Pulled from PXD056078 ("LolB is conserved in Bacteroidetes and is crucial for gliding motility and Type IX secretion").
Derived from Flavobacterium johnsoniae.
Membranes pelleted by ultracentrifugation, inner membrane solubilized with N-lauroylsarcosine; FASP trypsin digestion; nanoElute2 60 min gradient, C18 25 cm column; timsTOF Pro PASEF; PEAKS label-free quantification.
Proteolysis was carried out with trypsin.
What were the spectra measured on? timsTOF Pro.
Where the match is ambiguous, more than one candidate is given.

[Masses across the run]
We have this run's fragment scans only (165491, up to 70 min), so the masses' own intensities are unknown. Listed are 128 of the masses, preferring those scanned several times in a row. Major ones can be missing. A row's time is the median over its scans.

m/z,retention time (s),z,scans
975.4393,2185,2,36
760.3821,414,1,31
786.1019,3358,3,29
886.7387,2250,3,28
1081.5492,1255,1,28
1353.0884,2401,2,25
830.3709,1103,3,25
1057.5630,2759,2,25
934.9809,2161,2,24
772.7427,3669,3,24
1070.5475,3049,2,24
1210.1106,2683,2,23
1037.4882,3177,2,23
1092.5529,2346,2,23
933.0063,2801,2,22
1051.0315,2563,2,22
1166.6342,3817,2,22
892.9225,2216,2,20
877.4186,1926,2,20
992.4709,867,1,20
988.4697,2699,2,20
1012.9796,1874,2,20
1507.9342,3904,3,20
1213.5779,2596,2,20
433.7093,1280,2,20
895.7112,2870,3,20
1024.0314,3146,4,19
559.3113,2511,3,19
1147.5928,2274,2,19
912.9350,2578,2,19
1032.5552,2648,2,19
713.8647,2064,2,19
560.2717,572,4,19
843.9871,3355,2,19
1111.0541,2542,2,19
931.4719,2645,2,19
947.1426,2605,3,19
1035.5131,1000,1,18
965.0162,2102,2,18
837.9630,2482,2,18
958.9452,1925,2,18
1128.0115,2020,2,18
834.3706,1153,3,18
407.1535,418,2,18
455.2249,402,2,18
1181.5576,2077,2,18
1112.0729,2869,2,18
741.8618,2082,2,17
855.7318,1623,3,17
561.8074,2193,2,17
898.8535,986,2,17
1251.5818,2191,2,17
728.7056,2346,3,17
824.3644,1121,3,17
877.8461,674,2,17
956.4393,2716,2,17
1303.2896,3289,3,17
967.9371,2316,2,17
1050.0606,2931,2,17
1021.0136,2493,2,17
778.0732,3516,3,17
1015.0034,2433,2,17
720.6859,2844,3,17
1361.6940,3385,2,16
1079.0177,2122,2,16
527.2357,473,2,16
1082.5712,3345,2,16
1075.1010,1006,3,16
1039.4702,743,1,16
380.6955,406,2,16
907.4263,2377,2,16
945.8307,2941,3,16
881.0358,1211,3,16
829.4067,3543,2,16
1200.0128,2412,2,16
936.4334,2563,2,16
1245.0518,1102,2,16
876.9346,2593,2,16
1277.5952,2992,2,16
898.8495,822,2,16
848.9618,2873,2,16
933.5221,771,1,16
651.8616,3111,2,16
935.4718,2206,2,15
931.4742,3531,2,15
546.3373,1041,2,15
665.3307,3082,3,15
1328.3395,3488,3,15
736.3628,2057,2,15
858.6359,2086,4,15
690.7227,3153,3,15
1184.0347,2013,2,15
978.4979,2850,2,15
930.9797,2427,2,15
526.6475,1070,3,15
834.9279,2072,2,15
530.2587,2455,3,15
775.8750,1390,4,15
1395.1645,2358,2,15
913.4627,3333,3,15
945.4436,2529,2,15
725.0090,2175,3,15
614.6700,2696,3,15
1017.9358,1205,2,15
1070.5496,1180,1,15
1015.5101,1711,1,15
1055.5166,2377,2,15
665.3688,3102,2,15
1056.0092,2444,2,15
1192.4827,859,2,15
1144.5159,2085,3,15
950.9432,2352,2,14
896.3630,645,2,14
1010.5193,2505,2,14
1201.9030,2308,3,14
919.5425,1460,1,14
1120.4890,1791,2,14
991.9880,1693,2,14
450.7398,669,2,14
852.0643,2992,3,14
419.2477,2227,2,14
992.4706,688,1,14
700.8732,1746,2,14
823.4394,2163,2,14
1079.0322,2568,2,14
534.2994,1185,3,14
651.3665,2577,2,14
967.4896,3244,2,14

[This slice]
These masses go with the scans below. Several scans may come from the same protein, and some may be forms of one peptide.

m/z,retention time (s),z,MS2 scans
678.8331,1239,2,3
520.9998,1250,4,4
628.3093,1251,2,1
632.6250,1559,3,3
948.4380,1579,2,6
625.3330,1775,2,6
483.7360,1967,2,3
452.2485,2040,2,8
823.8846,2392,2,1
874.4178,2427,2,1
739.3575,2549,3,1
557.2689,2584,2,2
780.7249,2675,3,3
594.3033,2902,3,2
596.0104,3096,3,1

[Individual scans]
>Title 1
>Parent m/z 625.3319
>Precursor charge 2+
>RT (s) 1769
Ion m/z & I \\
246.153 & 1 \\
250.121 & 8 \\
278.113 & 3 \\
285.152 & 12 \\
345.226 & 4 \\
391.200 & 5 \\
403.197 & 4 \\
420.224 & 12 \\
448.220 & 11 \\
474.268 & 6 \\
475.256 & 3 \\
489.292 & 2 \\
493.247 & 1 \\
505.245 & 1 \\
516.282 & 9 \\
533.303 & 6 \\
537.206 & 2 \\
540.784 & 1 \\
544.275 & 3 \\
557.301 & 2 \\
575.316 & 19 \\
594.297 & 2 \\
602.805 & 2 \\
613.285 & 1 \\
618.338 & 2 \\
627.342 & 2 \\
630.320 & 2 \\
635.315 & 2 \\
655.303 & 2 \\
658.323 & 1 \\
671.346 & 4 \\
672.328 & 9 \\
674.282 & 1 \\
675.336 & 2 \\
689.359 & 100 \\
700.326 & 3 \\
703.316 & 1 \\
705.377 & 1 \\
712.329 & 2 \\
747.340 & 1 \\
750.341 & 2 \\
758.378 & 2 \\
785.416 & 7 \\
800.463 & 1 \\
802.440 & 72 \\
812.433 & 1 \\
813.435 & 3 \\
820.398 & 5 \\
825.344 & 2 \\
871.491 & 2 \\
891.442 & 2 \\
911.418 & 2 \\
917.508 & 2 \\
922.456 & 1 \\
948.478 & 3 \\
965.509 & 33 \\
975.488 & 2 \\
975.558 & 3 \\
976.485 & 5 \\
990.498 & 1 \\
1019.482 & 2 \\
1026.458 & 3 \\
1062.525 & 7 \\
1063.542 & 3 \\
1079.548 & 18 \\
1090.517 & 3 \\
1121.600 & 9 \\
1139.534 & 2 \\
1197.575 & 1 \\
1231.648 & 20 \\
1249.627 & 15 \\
Leading candidate: GLNYINTEVAR
Confidence: 0.99
Marked peaks: y(2) 246.153, y(3) 345.226, y(4) 474.268, y(5) 575.316, y(6) 689.359, y(7) 802.440, y(8) 965.509, y(9) 1079.548, b(3) 285.152, b(4) 448.220, y(5)-H2O 557.301, y(6)-H2O 671.346, y(6)-NH3 672.328, y(7)-NH3 785.416, y(8)-NH3 948.478, y(9)-NH3 1062.525, b(5)-NH3 544.275, b(6)-NH3 658.323, b(7)-H2O 758.378, a(4) 420.224, int(NY-CO) 250.121, int(NY) 278.113, int(LNY) 391.200, int(NYIN) 505.245

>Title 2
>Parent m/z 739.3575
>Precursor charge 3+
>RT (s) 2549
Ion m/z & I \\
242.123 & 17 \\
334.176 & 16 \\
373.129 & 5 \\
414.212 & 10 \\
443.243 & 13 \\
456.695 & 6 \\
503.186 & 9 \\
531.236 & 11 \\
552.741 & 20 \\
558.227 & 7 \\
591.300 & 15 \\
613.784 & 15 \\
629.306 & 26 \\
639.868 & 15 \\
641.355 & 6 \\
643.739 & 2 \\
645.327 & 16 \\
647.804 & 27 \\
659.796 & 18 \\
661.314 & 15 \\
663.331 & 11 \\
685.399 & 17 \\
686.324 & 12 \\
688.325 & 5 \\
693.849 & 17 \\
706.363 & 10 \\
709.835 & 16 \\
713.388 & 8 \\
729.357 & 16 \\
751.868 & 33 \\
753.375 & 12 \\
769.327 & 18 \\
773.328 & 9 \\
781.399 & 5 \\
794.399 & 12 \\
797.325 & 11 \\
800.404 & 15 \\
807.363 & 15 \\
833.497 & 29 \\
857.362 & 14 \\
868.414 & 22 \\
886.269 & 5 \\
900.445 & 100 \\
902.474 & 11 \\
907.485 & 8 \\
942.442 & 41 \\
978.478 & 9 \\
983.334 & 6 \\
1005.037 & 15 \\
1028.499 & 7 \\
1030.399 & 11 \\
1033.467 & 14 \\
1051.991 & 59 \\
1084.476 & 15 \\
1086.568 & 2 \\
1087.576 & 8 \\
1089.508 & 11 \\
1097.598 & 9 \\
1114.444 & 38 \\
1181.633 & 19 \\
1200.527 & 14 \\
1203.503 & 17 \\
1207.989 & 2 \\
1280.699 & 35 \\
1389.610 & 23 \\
Leading candidate: LGYFFSDHYSVTIGVDHMK
Confidence: 0.90
Marked peaks: y(5) 629.306, y(6) 686.324, y(8) 900.445, y(10) 1086.568, y(12) 2+ 693.849, y(15) 2+ 868.414, y(18) 2+ 1051.991, b(3) 334.176, y(7)-H2O 781.399, int(SDHY) 503.186

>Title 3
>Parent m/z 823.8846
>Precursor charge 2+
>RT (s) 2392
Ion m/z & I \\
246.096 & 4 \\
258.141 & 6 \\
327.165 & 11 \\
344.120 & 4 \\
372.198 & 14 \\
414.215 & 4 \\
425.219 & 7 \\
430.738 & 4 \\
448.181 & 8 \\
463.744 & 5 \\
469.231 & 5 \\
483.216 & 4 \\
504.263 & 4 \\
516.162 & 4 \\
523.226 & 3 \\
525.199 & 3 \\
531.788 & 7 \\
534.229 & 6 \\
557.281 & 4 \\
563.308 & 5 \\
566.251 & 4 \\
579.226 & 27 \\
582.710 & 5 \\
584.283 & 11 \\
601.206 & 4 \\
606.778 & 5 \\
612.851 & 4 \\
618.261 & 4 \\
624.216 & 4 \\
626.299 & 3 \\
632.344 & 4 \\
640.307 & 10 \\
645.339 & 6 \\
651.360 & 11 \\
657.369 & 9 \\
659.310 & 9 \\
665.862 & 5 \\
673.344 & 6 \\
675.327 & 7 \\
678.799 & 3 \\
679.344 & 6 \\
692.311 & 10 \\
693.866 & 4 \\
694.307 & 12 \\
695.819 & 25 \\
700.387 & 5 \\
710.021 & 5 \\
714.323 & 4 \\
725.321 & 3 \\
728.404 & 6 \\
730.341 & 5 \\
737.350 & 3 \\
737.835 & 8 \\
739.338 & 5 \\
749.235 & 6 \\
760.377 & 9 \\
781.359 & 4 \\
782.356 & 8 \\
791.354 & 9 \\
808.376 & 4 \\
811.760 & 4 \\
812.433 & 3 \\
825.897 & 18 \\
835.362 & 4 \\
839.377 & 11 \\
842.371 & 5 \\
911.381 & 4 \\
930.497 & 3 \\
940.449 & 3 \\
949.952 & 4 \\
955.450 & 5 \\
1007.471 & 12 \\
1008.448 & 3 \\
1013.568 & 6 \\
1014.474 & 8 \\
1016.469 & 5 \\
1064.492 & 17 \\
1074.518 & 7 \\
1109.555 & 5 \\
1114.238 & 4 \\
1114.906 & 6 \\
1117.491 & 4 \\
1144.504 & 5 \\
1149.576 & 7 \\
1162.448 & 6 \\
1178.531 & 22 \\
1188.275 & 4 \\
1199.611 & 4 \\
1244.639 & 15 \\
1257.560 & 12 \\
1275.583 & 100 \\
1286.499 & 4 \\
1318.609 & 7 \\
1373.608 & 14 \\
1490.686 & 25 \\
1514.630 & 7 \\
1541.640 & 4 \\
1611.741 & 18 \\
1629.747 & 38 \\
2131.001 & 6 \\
Leading candidate: GVTNPNGPAFLMYEH
Confidence: 0.99
Marked peaks: y(3) 448.181, y(4) 579.226, y(5) 692.311, y(6) 839.377, y(8) 1007.471, y(9) 1064.492, y(10) 1178.531, y(11) 1275.583, y(13) 1490.686, b(3) 258.141, b(7) 640.307, b(8) 737.350, b(10) 955.450, b(12) 1199.611, y(11)-H2O 1257.560, b(6)-NH3 566.251, int(PNGPAF) 584.283

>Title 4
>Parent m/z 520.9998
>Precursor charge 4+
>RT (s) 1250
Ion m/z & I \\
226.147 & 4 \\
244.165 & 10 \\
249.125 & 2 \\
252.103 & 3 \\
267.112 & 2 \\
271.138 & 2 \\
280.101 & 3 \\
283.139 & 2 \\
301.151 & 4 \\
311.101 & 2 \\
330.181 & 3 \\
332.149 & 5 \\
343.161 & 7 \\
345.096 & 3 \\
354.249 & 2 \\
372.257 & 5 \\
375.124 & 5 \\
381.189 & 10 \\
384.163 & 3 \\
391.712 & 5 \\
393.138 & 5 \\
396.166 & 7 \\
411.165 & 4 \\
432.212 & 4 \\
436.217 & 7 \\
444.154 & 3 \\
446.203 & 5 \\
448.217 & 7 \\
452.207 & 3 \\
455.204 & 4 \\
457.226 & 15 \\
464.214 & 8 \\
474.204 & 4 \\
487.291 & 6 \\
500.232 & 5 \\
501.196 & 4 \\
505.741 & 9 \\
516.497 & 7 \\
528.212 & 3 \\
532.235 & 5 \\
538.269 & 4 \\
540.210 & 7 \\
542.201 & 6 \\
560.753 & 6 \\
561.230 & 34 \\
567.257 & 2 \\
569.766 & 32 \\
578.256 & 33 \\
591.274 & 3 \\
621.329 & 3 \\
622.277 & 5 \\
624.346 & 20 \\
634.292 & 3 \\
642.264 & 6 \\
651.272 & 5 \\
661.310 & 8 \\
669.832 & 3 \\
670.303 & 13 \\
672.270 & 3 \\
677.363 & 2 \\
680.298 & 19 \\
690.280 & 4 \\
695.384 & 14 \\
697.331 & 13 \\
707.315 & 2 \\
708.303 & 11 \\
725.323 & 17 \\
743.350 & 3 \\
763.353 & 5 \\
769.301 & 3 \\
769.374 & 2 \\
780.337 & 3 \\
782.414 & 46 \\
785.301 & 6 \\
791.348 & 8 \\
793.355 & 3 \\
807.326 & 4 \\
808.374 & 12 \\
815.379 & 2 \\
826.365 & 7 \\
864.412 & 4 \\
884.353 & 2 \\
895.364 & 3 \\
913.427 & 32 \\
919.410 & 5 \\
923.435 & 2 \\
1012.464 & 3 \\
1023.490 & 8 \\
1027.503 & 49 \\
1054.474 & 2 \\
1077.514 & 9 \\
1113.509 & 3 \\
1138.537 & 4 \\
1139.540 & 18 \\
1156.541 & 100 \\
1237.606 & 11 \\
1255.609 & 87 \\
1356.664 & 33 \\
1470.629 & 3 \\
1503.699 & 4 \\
Leading candidate: GKDYNFTVENMSAHDKPK
Confidence: 0.99
Marked peaks: y(2) 244.165, y(3) 372.257, y(4) 487.291, y(5) 624.346, y(6) 695.384, y(7) 782.414, y(7) 2+ 391.712, y(8) 2+ 457.226, y(9) 1027.503, y(10) 1156.541, y(11) 1255.609, y(12) 1356.664, y(13) 1503.699, y(17) 2+ 1012.464, b(3) 301.151, b(4) 464.214, b(5) 578.256, b(6) 725.323, b(7) 826.365, b(9) 1054.474, b(14) 3+ 532.235, b(16) 2+ 919.410, y(3)-H2O 354.249, y(6)-H2O 677.363, y(9)-NH3 2+ 505.741, y(10)-H2O 1138.537, y(10)-H2O 2+ 569.766, y(11)-H2O 1237.606, y(12)-H2O 2+ 669.832, y(13)-H2O 2+ 743.350, b(3)-H2O 283.139, b(4)-H2O 446.203, b(5)-NH3 561.230, b(6)-H2O 707.315, b(6)-NH3 708.303, b(7)-H2O 808.374, a(4) 436.217, a(6) 697.331, prec-H2O 4+ 516.497, int(FT) 249.125, int(VEN) 343.161, int(HDK) 381.189, int(DYN) 393.138, int(SAHD) 411.165, int(VENM) 474.204, int(DYNF) 540.210

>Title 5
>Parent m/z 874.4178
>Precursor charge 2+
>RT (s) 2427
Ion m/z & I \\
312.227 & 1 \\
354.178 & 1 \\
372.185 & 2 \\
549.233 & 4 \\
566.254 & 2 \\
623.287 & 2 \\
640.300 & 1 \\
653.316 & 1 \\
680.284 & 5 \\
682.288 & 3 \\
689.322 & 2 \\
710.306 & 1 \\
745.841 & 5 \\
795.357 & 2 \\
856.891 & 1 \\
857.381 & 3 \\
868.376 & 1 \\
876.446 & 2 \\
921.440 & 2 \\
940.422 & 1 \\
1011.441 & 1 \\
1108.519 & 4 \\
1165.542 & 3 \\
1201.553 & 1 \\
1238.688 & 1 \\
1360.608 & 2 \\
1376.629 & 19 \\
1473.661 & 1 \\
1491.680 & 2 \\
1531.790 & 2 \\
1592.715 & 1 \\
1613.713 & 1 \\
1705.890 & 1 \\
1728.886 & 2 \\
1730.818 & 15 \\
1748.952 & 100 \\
Against scan 3, the neutral mass is about 101.07 Da heavier. Recurring here: that scan's b(7). Moved by the same mass: that scan's y(4) to 680.284 (y(5) here), y(6) to 940.422 (y(7) here), y(8) to 1108.519 (y(9) here), y(9) to 1165.542 (y(10) here), y(11) to 1376.629 (y(12) here).
Leading candidate: GVTNPNGPAFLMYEHT
Confidence: 0.99
Marked peaks: y(4) 549.233, y(5) 680.284, y(7) 940.422, y(8) 1011.441, y(9) 1108.519, y(10) 1165.542, y(12) 1376.629, y(13) 2+ 745.841, b(4) 372.185, b(7) 640.300, b(14) 1491.680, b(4)-H2O 354.178, b(6)-NH3 566.254, b(7)-NH3 623.287, b(14)-H2O 1473.661

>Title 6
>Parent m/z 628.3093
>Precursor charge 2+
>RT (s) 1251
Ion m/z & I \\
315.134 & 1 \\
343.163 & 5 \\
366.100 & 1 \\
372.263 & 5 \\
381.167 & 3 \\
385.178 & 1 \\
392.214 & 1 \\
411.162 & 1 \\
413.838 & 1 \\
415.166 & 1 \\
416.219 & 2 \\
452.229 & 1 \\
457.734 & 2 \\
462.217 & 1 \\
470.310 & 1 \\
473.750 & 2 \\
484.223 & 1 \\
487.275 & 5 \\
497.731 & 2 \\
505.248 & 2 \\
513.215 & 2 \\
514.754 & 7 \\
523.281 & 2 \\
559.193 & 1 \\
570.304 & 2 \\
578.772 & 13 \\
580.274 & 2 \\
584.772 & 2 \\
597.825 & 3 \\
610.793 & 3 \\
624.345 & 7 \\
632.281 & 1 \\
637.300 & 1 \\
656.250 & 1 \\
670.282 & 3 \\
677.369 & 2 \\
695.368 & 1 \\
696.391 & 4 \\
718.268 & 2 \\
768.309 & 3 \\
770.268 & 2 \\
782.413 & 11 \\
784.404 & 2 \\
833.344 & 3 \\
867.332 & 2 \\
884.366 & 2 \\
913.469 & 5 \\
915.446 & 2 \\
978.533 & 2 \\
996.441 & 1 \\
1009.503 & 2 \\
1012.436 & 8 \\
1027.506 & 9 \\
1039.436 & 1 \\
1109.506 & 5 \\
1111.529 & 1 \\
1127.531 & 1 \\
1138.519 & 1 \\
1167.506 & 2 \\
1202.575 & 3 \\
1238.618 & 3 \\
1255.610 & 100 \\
Relative to scan 4, the neutral mass is about 825.37 Da lighter. Recurring here: scan 4's y(3), y(5), y(7) and y(9).
Leading candidate: VENMSAHDKPK
Confidence: 0.99
Marked peaks: y(3) 372.263, y(5) 624.345, y(7) 782.413, y(8) 913.469, y(9) 1027.506, y(10) 2+ 578.772, b(3) 343.163, b(6) 632.281, b(7) 2+ 385.178, b(8) 884.366, b(9) 1012.436, b(10) 1109.506, y(6)-H2O 677.369, y(9)-H2O 1009.503, y(9)-H2O 2+ 505.248, y(10)-H2O 1138.519, b(8)-NH3 867.332, b(9)-H2O 2+ 497.731, prec 1255.610, int(SAHD) 411.162, int(AHDK) 452.229

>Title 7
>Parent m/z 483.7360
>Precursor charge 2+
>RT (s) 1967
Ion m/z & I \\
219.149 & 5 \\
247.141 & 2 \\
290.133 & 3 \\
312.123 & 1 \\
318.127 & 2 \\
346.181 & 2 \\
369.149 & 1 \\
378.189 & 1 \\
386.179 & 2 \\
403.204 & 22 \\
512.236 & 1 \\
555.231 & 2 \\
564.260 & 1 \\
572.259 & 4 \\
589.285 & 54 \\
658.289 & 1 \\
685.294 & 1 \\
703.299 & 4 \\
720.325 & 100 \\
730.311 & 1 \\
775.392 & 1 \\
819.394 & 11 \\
Leading candidate: FVMWGGNR
Confidence: 0.99
Marked peaks: y(3) 346.181, y(4) 403.204, y(5) 589.285, y(6) 720.325, y(7) 819.394, b(2) 247.141, b(3) 378.189, b(4) 564.260, y(4)-NH3 386.179, y(5)-NH3 572.259, y(6)-NH3 703.299, a(2) 219.149, int(MW-CO) 290.133, int(MW) 318.127

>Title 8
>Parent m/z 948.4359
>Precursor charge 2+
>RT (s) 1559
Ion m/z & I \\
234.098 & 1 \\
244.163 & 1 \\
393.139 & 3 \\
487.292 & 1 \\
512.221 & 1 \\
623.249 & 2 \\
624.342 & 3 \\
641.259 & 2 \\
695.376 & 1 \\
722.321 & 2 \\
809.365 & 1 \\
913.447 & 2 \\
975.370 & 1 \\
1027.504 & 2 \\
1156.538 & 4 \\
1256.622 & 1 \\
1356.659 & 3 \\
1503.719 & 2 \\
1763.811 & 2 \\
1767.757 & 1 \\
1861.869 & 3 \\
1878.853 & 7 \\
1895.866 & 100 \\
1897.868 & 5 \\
Against scan 4, this peptide measures about 185.11 Da lighter. Recurring here: that scan's y(2), y(4), y(5), y(6), y(9), y(10), y(12) and y(13). Moved by the same mass: that scan's b(5) to 393.139 (b(3) here), b(7) to 641.259 (b(5) here).
Leading candidate: DYNFTVENMSAHDKPK
Confidence: 0.99
Marked peaks: y(2) 244.163, y(4) 487.292, y(5) 624.342, y(6) 695.376, y(8) 913.447, y(9) 1027.504, y(10) 1156.538, y(12) 1356.659, y(13) 1503.719, b(3) 393.139, b(5) 641.259, y(15)-NH3 1763.811, b(5)-H2O 623.249, b(6)-H2O 722.321

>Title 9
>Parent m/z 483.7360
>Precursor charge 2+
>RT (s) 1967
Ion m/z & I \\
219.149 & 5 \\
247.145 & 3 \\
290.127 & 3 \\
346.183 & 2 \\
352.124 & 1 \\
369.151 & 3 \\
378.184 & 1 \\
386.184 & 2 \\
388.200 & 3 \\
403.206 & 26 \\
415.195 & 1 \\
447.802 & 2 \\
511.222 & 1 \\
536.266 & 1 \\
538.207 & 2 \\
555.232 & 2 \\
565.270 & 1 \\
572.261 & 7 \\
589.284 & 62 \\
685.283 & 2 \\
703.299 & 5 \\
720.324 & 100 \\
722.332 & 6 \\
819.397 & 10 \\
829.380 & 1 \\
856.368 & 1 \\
The same precursor as scan 7 and at about the same time. Shared peaks include that scan's b(2), b(3), y(3), y(4), y(5), y(6) and y(7).
Leading candidate: FVMWGGNR
Confidence: 0.99
Marked peaks: y(3) 346.183, y(4) 403.206, y(5) 589.284, y(6) 720.324, y(7) 819.397, b(2) 247.145, b(3) 378.184, y(5)-NH3 572.261, y(6)-NH3 703.299, a(2) 219.149

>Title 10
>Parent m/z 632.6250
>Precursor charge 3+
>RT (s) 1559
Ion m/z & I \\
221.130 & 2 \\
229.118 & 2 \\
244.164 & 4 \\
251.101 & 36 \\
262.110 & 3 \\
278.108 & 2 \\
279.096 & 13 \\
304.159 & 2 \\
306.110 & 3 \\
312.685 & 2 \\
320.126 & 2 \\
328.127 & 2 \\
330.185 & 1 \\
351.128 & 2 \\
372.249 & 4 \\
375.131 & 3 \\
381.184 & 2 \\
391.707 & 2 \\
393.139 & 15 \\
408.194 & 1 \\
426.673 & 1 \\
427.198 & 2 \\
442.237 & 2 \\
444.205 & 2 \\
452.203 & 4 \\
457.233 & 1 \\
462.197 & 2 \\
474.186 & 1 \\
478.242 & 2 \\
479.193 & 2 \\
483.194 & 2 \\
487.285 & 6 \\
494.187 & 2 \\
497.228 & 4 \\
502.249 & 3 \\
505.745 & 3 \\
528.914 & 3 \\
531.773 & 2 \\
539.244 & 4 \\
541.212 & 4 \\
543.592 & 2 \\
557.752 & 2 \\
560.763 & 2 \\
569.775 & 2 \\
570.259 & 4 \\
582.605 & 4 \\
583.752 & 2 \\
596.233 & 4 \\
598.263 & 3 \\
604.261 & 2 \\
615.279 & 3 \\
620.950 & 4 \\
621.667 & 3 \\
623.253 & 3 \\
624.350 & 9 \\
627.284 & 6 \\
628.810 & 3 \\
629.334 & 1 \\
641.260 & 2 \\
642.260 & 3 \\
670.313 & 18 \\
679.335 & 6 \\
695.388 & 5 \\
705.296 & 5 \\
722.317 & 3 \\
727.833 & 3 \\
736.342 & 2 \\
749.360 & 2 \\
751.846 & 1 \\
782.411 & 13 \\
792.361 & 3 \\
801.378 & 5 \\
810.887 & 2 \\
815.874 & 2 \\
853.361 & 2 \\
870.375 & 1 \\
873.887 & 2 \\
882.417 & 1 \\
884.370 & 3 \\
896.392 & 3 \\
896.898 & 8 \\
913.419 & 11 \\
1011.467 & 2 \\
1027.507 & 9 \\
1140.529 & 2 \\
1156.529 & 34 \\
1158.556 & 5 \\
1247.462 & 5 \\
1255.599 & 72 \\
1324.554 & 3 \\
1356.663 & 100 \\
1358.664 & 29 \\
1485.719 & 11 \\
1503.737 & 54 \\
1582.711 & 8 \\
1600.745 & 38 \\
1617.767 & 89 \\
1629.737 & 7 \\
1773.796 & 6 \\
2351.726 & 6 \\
The same neutral mass as scan 8, in a different charge state and at about the same time. The peaks in common include that scan's y(2), y(4), y(5), y(6), y(9), y(10), y(12) and y(13).
Leading candidate: DYNFTVENMSAHDKPK
Confidence: 0.99
Marked peaks: y(2) 244.164, y(4) 487.285, y(5) 624.350, y(6) 695.388, y(7) 782.411, y(7) 2+ 391.707, y(8) 2+ 457.233, y(9) 1027.507, y(10) 1156.529, y(11) 1255.599, y(12) 1356.663, y(13) 1503.737, y(14) 1617.767, b(2) 279.096, b(3) 393.139, b(5) 641.260, b(12) 2+ 705.296, y(5)-NH3 2+ 304.159, y(9)-NH3 2+ 505.745, y(10)-H2O 2+ 569.775, y(10)-NH3 2+ 570.259, y(12)-NH3 2+ 670.313, y(13)-H2O 1485.719, y(14)-NH3 1600.745, y(15)-NH3 2+ 882.417, b(3)-H2O 375.131, b(5)-H2O 623.253, b(6)-H2O 722.317, a(2) 251.101, int(VE) 229.118, int(TVEN) 444.205, int(HDKP) 478.242

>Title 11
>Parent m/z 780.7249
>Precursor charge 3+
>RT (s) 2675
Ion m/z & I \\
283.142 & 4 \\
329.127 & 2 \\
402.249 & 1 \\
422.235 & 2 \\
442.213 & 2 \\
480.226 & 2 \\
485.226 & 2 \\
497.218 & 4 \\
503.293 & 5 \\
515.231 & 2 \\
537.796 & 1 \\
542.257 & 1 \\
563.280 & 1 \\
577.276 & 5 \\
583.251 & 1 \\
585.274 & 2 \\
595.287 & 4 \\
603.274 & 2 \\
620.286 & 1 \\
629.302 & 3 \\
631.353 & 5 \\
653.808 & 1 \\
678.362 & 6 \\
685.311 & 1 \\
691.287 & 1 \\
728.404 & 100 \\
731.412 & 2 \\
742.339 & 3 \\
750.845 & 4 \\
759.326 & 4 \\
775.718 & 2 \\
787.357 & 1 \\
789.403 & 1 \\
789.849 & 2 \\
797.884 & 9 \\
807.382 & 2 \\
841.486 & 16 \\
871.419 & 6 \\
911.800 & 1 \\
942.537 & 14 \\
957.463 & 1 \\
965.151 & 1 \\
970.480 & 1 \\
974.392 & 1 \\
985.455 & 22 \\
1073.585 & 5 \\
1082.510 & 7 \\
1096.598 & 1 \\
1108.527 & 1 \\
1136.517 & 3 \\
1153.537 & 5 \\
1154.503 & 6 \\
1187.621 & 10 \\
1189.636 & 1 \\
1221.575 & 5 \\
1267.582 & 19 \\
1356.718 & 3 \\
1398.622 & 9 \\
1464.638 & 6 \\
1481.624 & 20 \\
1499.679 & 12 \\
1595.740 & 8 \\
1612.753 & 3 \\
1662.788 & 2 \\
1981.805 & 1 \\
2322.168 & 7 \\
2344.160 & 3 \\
Leading candidate: GWHVDYINPANMTIPQTNLR
Confidence: 0.99
Marked peaks: y(3) 402.249, y(4) 503.293, y(5) 631.353, y(6) 728.404, y(7) 841.486, y(8) 942.537, y(9) 1073.585, y(10) 1187.621, y(12) 2+ 678.362, b(4) 480.226, b(7) 871.419, b(8) 985.455, b(9) 1082.510, b(10) 1153.537, b(10) 2+ 577.276, b(11) 1267.582, b(12) 1398.622, b(13) 1499.679, b(14) 1612.753, b(10)-NH3 1136.517, b(14)-NH3 1595.740, b(14)-H2O 2+ 797.884, a(8) 957.463, int(NPA) 283.142, int(PANMT) 515.231

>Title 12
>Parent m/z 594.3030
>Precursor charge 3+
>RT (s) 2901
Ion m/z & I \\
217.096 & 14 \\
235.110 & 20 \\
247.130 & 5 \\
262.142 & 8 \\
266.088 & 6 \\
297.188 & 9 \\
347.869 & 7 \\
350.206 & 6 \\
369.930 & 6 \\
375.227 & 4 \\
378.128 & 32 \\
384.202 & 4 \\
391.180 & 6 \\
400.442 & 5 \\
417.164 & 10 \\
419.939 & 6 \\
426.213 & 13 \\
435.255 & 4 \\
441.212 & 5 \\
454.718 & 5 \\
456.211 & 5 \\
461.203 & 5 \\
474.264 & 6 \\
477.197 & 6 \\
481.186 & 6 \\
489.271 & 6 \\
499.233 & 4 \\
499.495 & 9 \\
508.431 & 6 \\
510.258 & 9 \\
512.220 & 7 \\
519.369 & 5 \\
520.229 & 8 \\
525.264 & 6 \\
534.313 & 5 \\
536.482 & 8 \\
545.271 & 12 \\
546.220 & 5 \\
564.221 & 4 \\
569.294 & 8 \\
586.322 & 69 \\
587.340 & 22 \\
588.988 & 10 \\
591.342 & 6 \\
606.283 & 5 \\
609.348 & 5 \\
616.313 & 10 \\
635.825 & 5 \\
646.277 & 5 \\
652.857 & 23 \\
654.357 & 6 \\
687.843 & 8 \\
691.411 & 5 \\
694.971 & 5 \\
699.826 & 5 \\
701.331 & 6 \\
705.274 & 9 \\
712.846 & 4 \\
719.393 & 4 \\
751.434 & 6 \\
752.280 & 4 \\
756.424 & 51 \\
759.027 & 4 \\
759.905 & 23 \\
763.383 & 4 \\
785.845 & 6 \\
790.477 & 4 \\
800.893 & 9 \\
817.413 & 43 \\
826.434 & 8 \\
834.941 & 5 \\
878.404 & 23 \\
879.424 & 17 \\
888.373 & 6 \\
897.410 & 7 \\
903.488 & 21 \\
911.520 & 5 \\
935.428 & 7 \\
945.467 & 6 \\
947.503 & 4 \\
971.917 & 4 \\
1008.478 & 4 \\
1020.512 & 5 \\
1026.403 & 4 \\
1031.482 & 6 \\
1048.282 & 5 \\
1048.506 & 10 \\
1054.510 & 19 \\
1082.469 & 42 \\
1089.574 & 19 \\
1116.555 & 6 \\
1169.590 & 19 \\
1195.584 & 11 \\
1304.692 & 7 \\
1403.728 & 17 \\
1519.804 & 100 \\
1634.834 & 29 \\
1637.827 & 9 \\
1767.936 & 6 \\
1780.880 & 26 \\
Leading candidate: FDDVSKWFGLPNIDK
Confidence: 0.99
Marked peaks: y(2) 262.142, y(3) 375.227, y(4) 489.271, y(5) 586.322, y(6) 2+ 350.206, y(7) 756.424, y(8) 903.488, y(9) 1089.574, y(10) 2+ 609.348, y(11) 1304.692, y(11) 2+ 652.857, y(13) 2+ 759.905, y(14) 2+ 817.413, b(3) 378.128, b(4) 477.197, b(5) 564.221, b(7) 878.404, b(10) 1195.584, y(5)-NH3 569.294, b(5)-H2O 546.220, a(2) 235.110, int(WFG) 391.180, int(DDVS) 417.164

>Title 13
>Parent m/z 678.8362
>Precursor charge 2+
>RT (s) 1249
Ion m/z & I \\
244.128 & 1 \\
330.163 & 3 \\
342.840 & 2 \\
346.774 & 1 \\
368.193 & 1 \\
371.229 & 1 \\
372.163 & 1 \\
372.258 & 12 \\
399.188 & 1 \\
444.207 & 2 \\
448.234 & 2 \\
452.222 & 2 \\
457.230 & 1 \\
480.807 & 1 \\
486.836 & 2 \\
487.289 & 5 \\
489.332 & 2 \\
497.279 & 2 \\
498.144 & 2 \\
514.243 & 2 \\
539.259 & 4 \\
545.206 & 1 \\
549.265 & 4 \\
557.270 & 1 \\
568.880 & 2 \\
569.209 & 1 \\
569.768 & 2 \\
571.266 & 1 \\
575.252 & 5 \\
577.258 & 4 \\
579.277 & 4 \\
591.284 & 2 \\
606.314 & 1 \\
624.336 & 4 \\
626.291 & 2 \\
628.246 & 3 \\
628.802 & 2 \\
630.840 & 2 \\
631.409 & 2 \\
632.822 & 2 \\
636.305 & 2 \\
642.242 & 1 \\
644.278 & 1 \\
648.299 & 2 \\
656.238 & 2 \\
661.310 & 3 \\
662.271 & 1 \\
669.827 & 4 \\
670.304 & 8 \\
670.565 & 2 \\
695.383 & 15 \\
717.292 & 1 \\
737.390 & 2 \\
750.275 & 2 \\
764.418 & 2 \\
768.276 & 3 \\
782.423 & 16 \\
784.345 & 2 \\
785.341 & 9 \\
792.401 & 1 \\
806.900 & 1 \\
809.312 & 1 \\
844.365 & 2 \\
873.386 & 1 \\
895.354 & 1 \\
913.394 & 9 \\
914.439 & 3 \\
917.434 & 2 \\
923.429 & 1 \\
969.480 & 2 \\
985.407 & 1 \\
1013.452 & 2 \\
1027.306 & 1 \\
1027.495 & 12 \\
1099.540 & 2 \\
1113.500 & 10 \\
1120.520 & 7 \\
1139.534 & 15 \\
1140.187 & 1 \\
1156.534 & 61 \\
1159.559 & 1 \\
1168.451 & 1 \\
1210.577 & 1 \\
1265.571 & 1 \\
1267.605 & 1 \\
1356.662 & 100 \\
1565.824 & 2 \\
Against scan 6, the neutral mass is about 101.05 Da heavier. Recurring here: scan 6's y(3), y(5), y(7) and y(9). Shifted by that mass: that scan's b(3) to 444.207 (b(4) here), b(8) to 985.407 (b(9) here), b(9) to 1113.500 (b(10) here).
Leading candidate: TVENMSAHDKPK
Confidence: 0.99
Marked peaks: y(3) 372.258, y(4) 487.289, y(5) 624.336, y(6) 695.383, y(7) 782.423, y(8) 2+ 457.230, y(9) 1027.495, y(9) 2+ 514.243, y(10) 1156.534, b(3) 330.163, b(4) 444.207, b(5) 575.252, b(6) 662.271, b(9) 985.407, b(10) 1113.500, y(7)-H2O 764.418, y(8)-H2O 2+ 448.234, y(10)-NH3 1139.534, y(10)-H2O 2+ 569.768, b(6)-H2O 644.278, prec-H2O 2+ 669.827, int(DK) 244.128, int(AHDK) 452.222

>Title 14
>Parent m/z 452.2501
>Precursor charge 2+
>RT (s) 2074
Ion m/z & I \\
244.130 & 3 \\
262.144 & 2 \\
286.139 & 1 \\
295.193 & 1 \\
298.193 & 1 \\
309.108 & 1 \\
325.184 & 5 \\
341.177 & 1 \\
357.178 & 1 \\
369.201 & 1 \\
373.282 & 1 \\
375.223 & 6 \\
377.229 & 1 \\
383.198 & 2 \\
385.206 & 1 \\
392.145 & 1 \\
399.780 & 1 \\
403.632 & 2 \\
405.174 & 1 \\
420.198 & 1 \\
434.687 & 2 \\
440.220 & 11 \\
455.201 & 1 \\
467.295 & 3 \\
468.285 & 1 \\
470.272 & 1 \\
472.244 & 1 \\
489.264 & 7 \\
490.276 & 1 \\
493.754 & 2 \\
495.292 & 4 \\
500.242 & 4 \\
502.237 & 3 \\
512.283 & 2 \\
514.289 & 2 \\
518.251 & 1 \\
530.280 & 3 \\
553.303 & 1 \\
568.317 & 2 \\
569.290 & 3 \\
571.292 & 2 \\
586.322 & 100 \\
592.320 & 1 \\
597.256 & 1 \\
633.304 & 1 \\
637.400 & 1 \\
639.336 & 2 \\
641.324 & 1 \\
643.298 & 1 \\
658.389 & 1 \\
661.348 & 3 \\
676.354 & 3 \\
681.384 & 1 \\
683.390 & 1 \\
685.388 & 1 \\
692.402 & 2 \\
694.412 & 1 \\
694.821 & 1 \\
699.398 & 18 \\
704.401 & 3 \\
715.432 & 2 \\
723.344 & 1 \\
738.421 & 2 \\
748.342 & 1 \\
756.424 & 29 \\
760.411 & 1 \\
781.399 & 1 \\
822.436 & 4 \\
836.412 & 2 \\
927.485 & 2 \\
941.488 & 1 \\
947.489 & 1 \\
Against scan 12, this peptide measures about 877.40 Da lighter. Shared peaks include that scan's y(2), y(3), y(4), y(5) and y(7).
Leading candidate: FGLPNIDK
Confidence: 0.99
Marked peaks: y(2) 262.144, y(3) 375.223, y(4) 489.264, y(5) 586.322, y(6) 699.398, y(7) 756.424, y(2)-H2O 244.130, y(4)-NH3 472.244, y(5)-H2O 568.317, y(5)-NH3 569.290, y(6)-H2O 681.384, y(7)-H2O 738.421, int(LPN) 325.184

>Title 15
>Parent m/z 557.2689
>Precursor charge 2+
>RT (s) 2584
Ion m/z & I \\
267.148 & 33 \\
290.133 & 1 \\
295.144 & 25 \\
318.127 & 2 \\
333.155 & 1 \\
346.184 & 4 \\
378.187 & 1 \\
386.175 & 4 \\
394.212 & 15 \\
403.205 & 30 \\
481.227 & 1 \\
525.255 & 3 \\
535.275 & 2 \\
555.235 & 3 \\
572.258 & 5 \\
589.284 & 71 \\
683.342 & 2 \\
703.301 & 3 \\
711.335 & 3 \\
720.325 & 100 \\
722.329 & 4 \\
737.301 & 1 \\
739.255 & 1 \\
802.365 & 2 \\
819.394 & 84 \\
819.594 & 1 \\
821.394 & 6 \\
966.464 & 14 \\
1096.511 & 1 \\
Relative to scan 7, this peptide measures about 147.07 Da heavier. The peaks in common include scan 7's y(3), y(4), y(5), y(6) and y(7). Moved by the same mass: that scan's b(2) to 394.212 (b(3) here), b(3) to 525.255 (b(4) here), b(4) to 711.335 (b(5) here).
Leading candidate: FFVMWGGNR
Confidence: 0.99
Marked peaks: y(3) 346.184, y(4) 403.205, y(5) 589.284, y(6) 720.325, y(7) 819.394, y(8) 966.464, b(2) 295.144, b(3) 394.212, b(4) 525.255, b(5) 711.335, y(4)-NH3 386.175, y(5)-NH3 572.258, y(6)-NH3 703.301, y(7)-NH3 802.365, a(2) 267.148, a(5) 683.342, int(MW-CO) 290.133, int(MW) 318.127, int(FVM) 378.187

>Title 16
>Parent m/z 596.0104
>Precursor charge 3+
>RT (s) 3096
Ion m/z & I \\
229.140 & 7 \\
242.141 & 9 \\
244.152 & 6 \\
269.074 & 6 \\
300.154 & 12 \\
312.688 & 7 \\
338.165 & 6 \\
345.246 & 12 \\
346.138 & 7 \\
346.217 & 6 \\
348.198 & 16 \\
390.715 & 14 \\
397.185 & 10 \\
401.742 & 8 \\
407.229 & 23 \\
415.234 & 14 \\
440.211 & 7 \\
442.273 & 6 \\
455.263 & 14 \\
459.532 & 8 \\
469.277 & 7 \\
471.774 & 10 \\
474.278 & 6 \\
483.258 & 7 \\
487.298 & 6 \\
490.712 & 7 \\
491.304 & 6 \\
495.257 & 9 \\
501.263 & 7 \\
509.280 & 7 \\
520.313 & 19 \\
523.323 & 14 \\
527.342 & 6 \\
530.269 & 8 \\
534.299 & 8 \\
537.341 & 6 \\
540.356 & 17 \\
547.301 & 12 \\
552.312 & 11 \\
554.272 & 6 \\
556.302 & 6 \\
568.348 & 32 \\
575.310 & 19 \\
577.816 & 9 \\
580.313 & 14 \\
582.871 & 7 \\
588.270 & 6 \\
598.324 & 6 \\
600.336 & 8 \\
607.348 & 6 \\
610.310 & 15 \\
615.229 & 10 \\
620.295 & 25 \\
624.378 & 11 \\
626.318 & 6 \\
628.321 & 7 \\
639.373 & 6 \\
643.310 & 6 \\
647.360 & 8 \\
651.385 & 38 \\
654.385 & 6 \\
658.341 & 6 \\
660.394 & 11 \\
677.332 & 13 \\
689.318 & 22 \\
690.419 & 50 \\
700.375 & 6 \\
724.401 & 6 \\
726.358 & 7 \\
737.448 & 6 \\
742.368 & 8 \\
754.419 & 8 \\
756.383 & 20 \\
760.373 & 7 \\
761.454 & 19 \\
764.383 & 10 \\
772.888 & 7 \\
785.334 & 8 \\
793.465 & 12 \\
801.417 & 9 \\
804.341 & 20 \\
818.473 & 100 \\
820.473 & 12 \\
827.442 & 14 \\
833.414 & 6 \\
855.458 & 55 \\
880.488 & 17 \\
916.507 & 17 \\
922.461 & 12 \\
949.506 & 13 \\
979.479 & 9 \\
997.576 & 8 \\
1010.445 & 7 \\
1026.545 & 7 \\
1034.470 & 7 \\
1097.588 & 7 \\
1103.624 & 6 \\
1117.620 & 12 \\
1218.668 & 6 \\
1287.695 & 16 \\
Leading candidate: VQINLTEGLGAGILYPK
Confidence: 0.99
Marked peaks: y(3) 407.229, y(4) 520.313, y(6) 690.419, y(7) 761.454, y(8) 818.473, y(11) 1117.620, y(12) 1218.668, b(4) 455.263, b(5) 568.348, b(8) 855.458, b(6)-H2O 651.385, int(EGL) 300.154, int(QINL) 469.277

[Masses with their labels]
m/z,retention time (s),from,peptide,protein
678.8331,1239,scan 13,TVENMSAHDKPK,Outermembrane protein (A0A1M5M656)
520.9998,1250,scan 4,GKDYNFTVENMSAHDKPK,Outermembrane protein (A0A1M5M656)
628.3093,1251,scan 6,VENMSAHDKPK,Outermembrane protein (A0A1M5M656)
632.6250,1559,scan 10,DYNFTVENMSAHDKPK,Outermembrane protein (A0A1M5M656)
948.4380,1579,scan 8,DYNFTVENMSAHDKPK,Outermembrane protein (A0A1M5M656)
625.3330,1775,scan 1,GLNYINTEVAR,Outermembrane protein (A0A1M5M656)
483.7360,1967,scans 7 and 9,FVMWGGNR,Outermembrane protein (A0A1M5M656)
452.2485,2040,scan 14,FGLPNIDK,Outermembrane protein (A0A1M5M656)
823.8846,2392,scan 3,GVTNPNGPAFLMYEH,Outermembrane protein (A0A1M5M656)
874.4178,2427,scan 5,GVTNPNGPAFLMYEHT,Outermembrane protein (A0A1M5M656)
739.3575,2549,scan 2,LGYFFSDHYSVTIGVDHMK,Outermembrane protein (A0A1M5M656)
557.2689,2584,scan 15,FFVMWGGNR,Outermembrane protein (A0A1M5M656)
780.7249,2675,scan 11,GWHVDYINPANMTIPQTNLR,Outermembrane protein (A0A1M5M656)
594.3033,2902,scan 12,FDDVSKWFGLPNIDK,Outermembrane protein (A0A1M5M656)
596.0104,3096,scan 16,VQINLTEGLGAGILYPK,Outermembrane protein (A0A1M5M656)

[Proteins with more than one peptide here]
- Scans 1, 2, 3, 4, 5, 6, 7, 8, 9, 10, 11, 12, 13, 14, 15 and 16: 14 peptides of Outermembrane protein (SAMN05444388_10461, A0A1M5M656). These scans cover residues 36-44, 56-112, 162-177 and 179-221 of its 301 residues.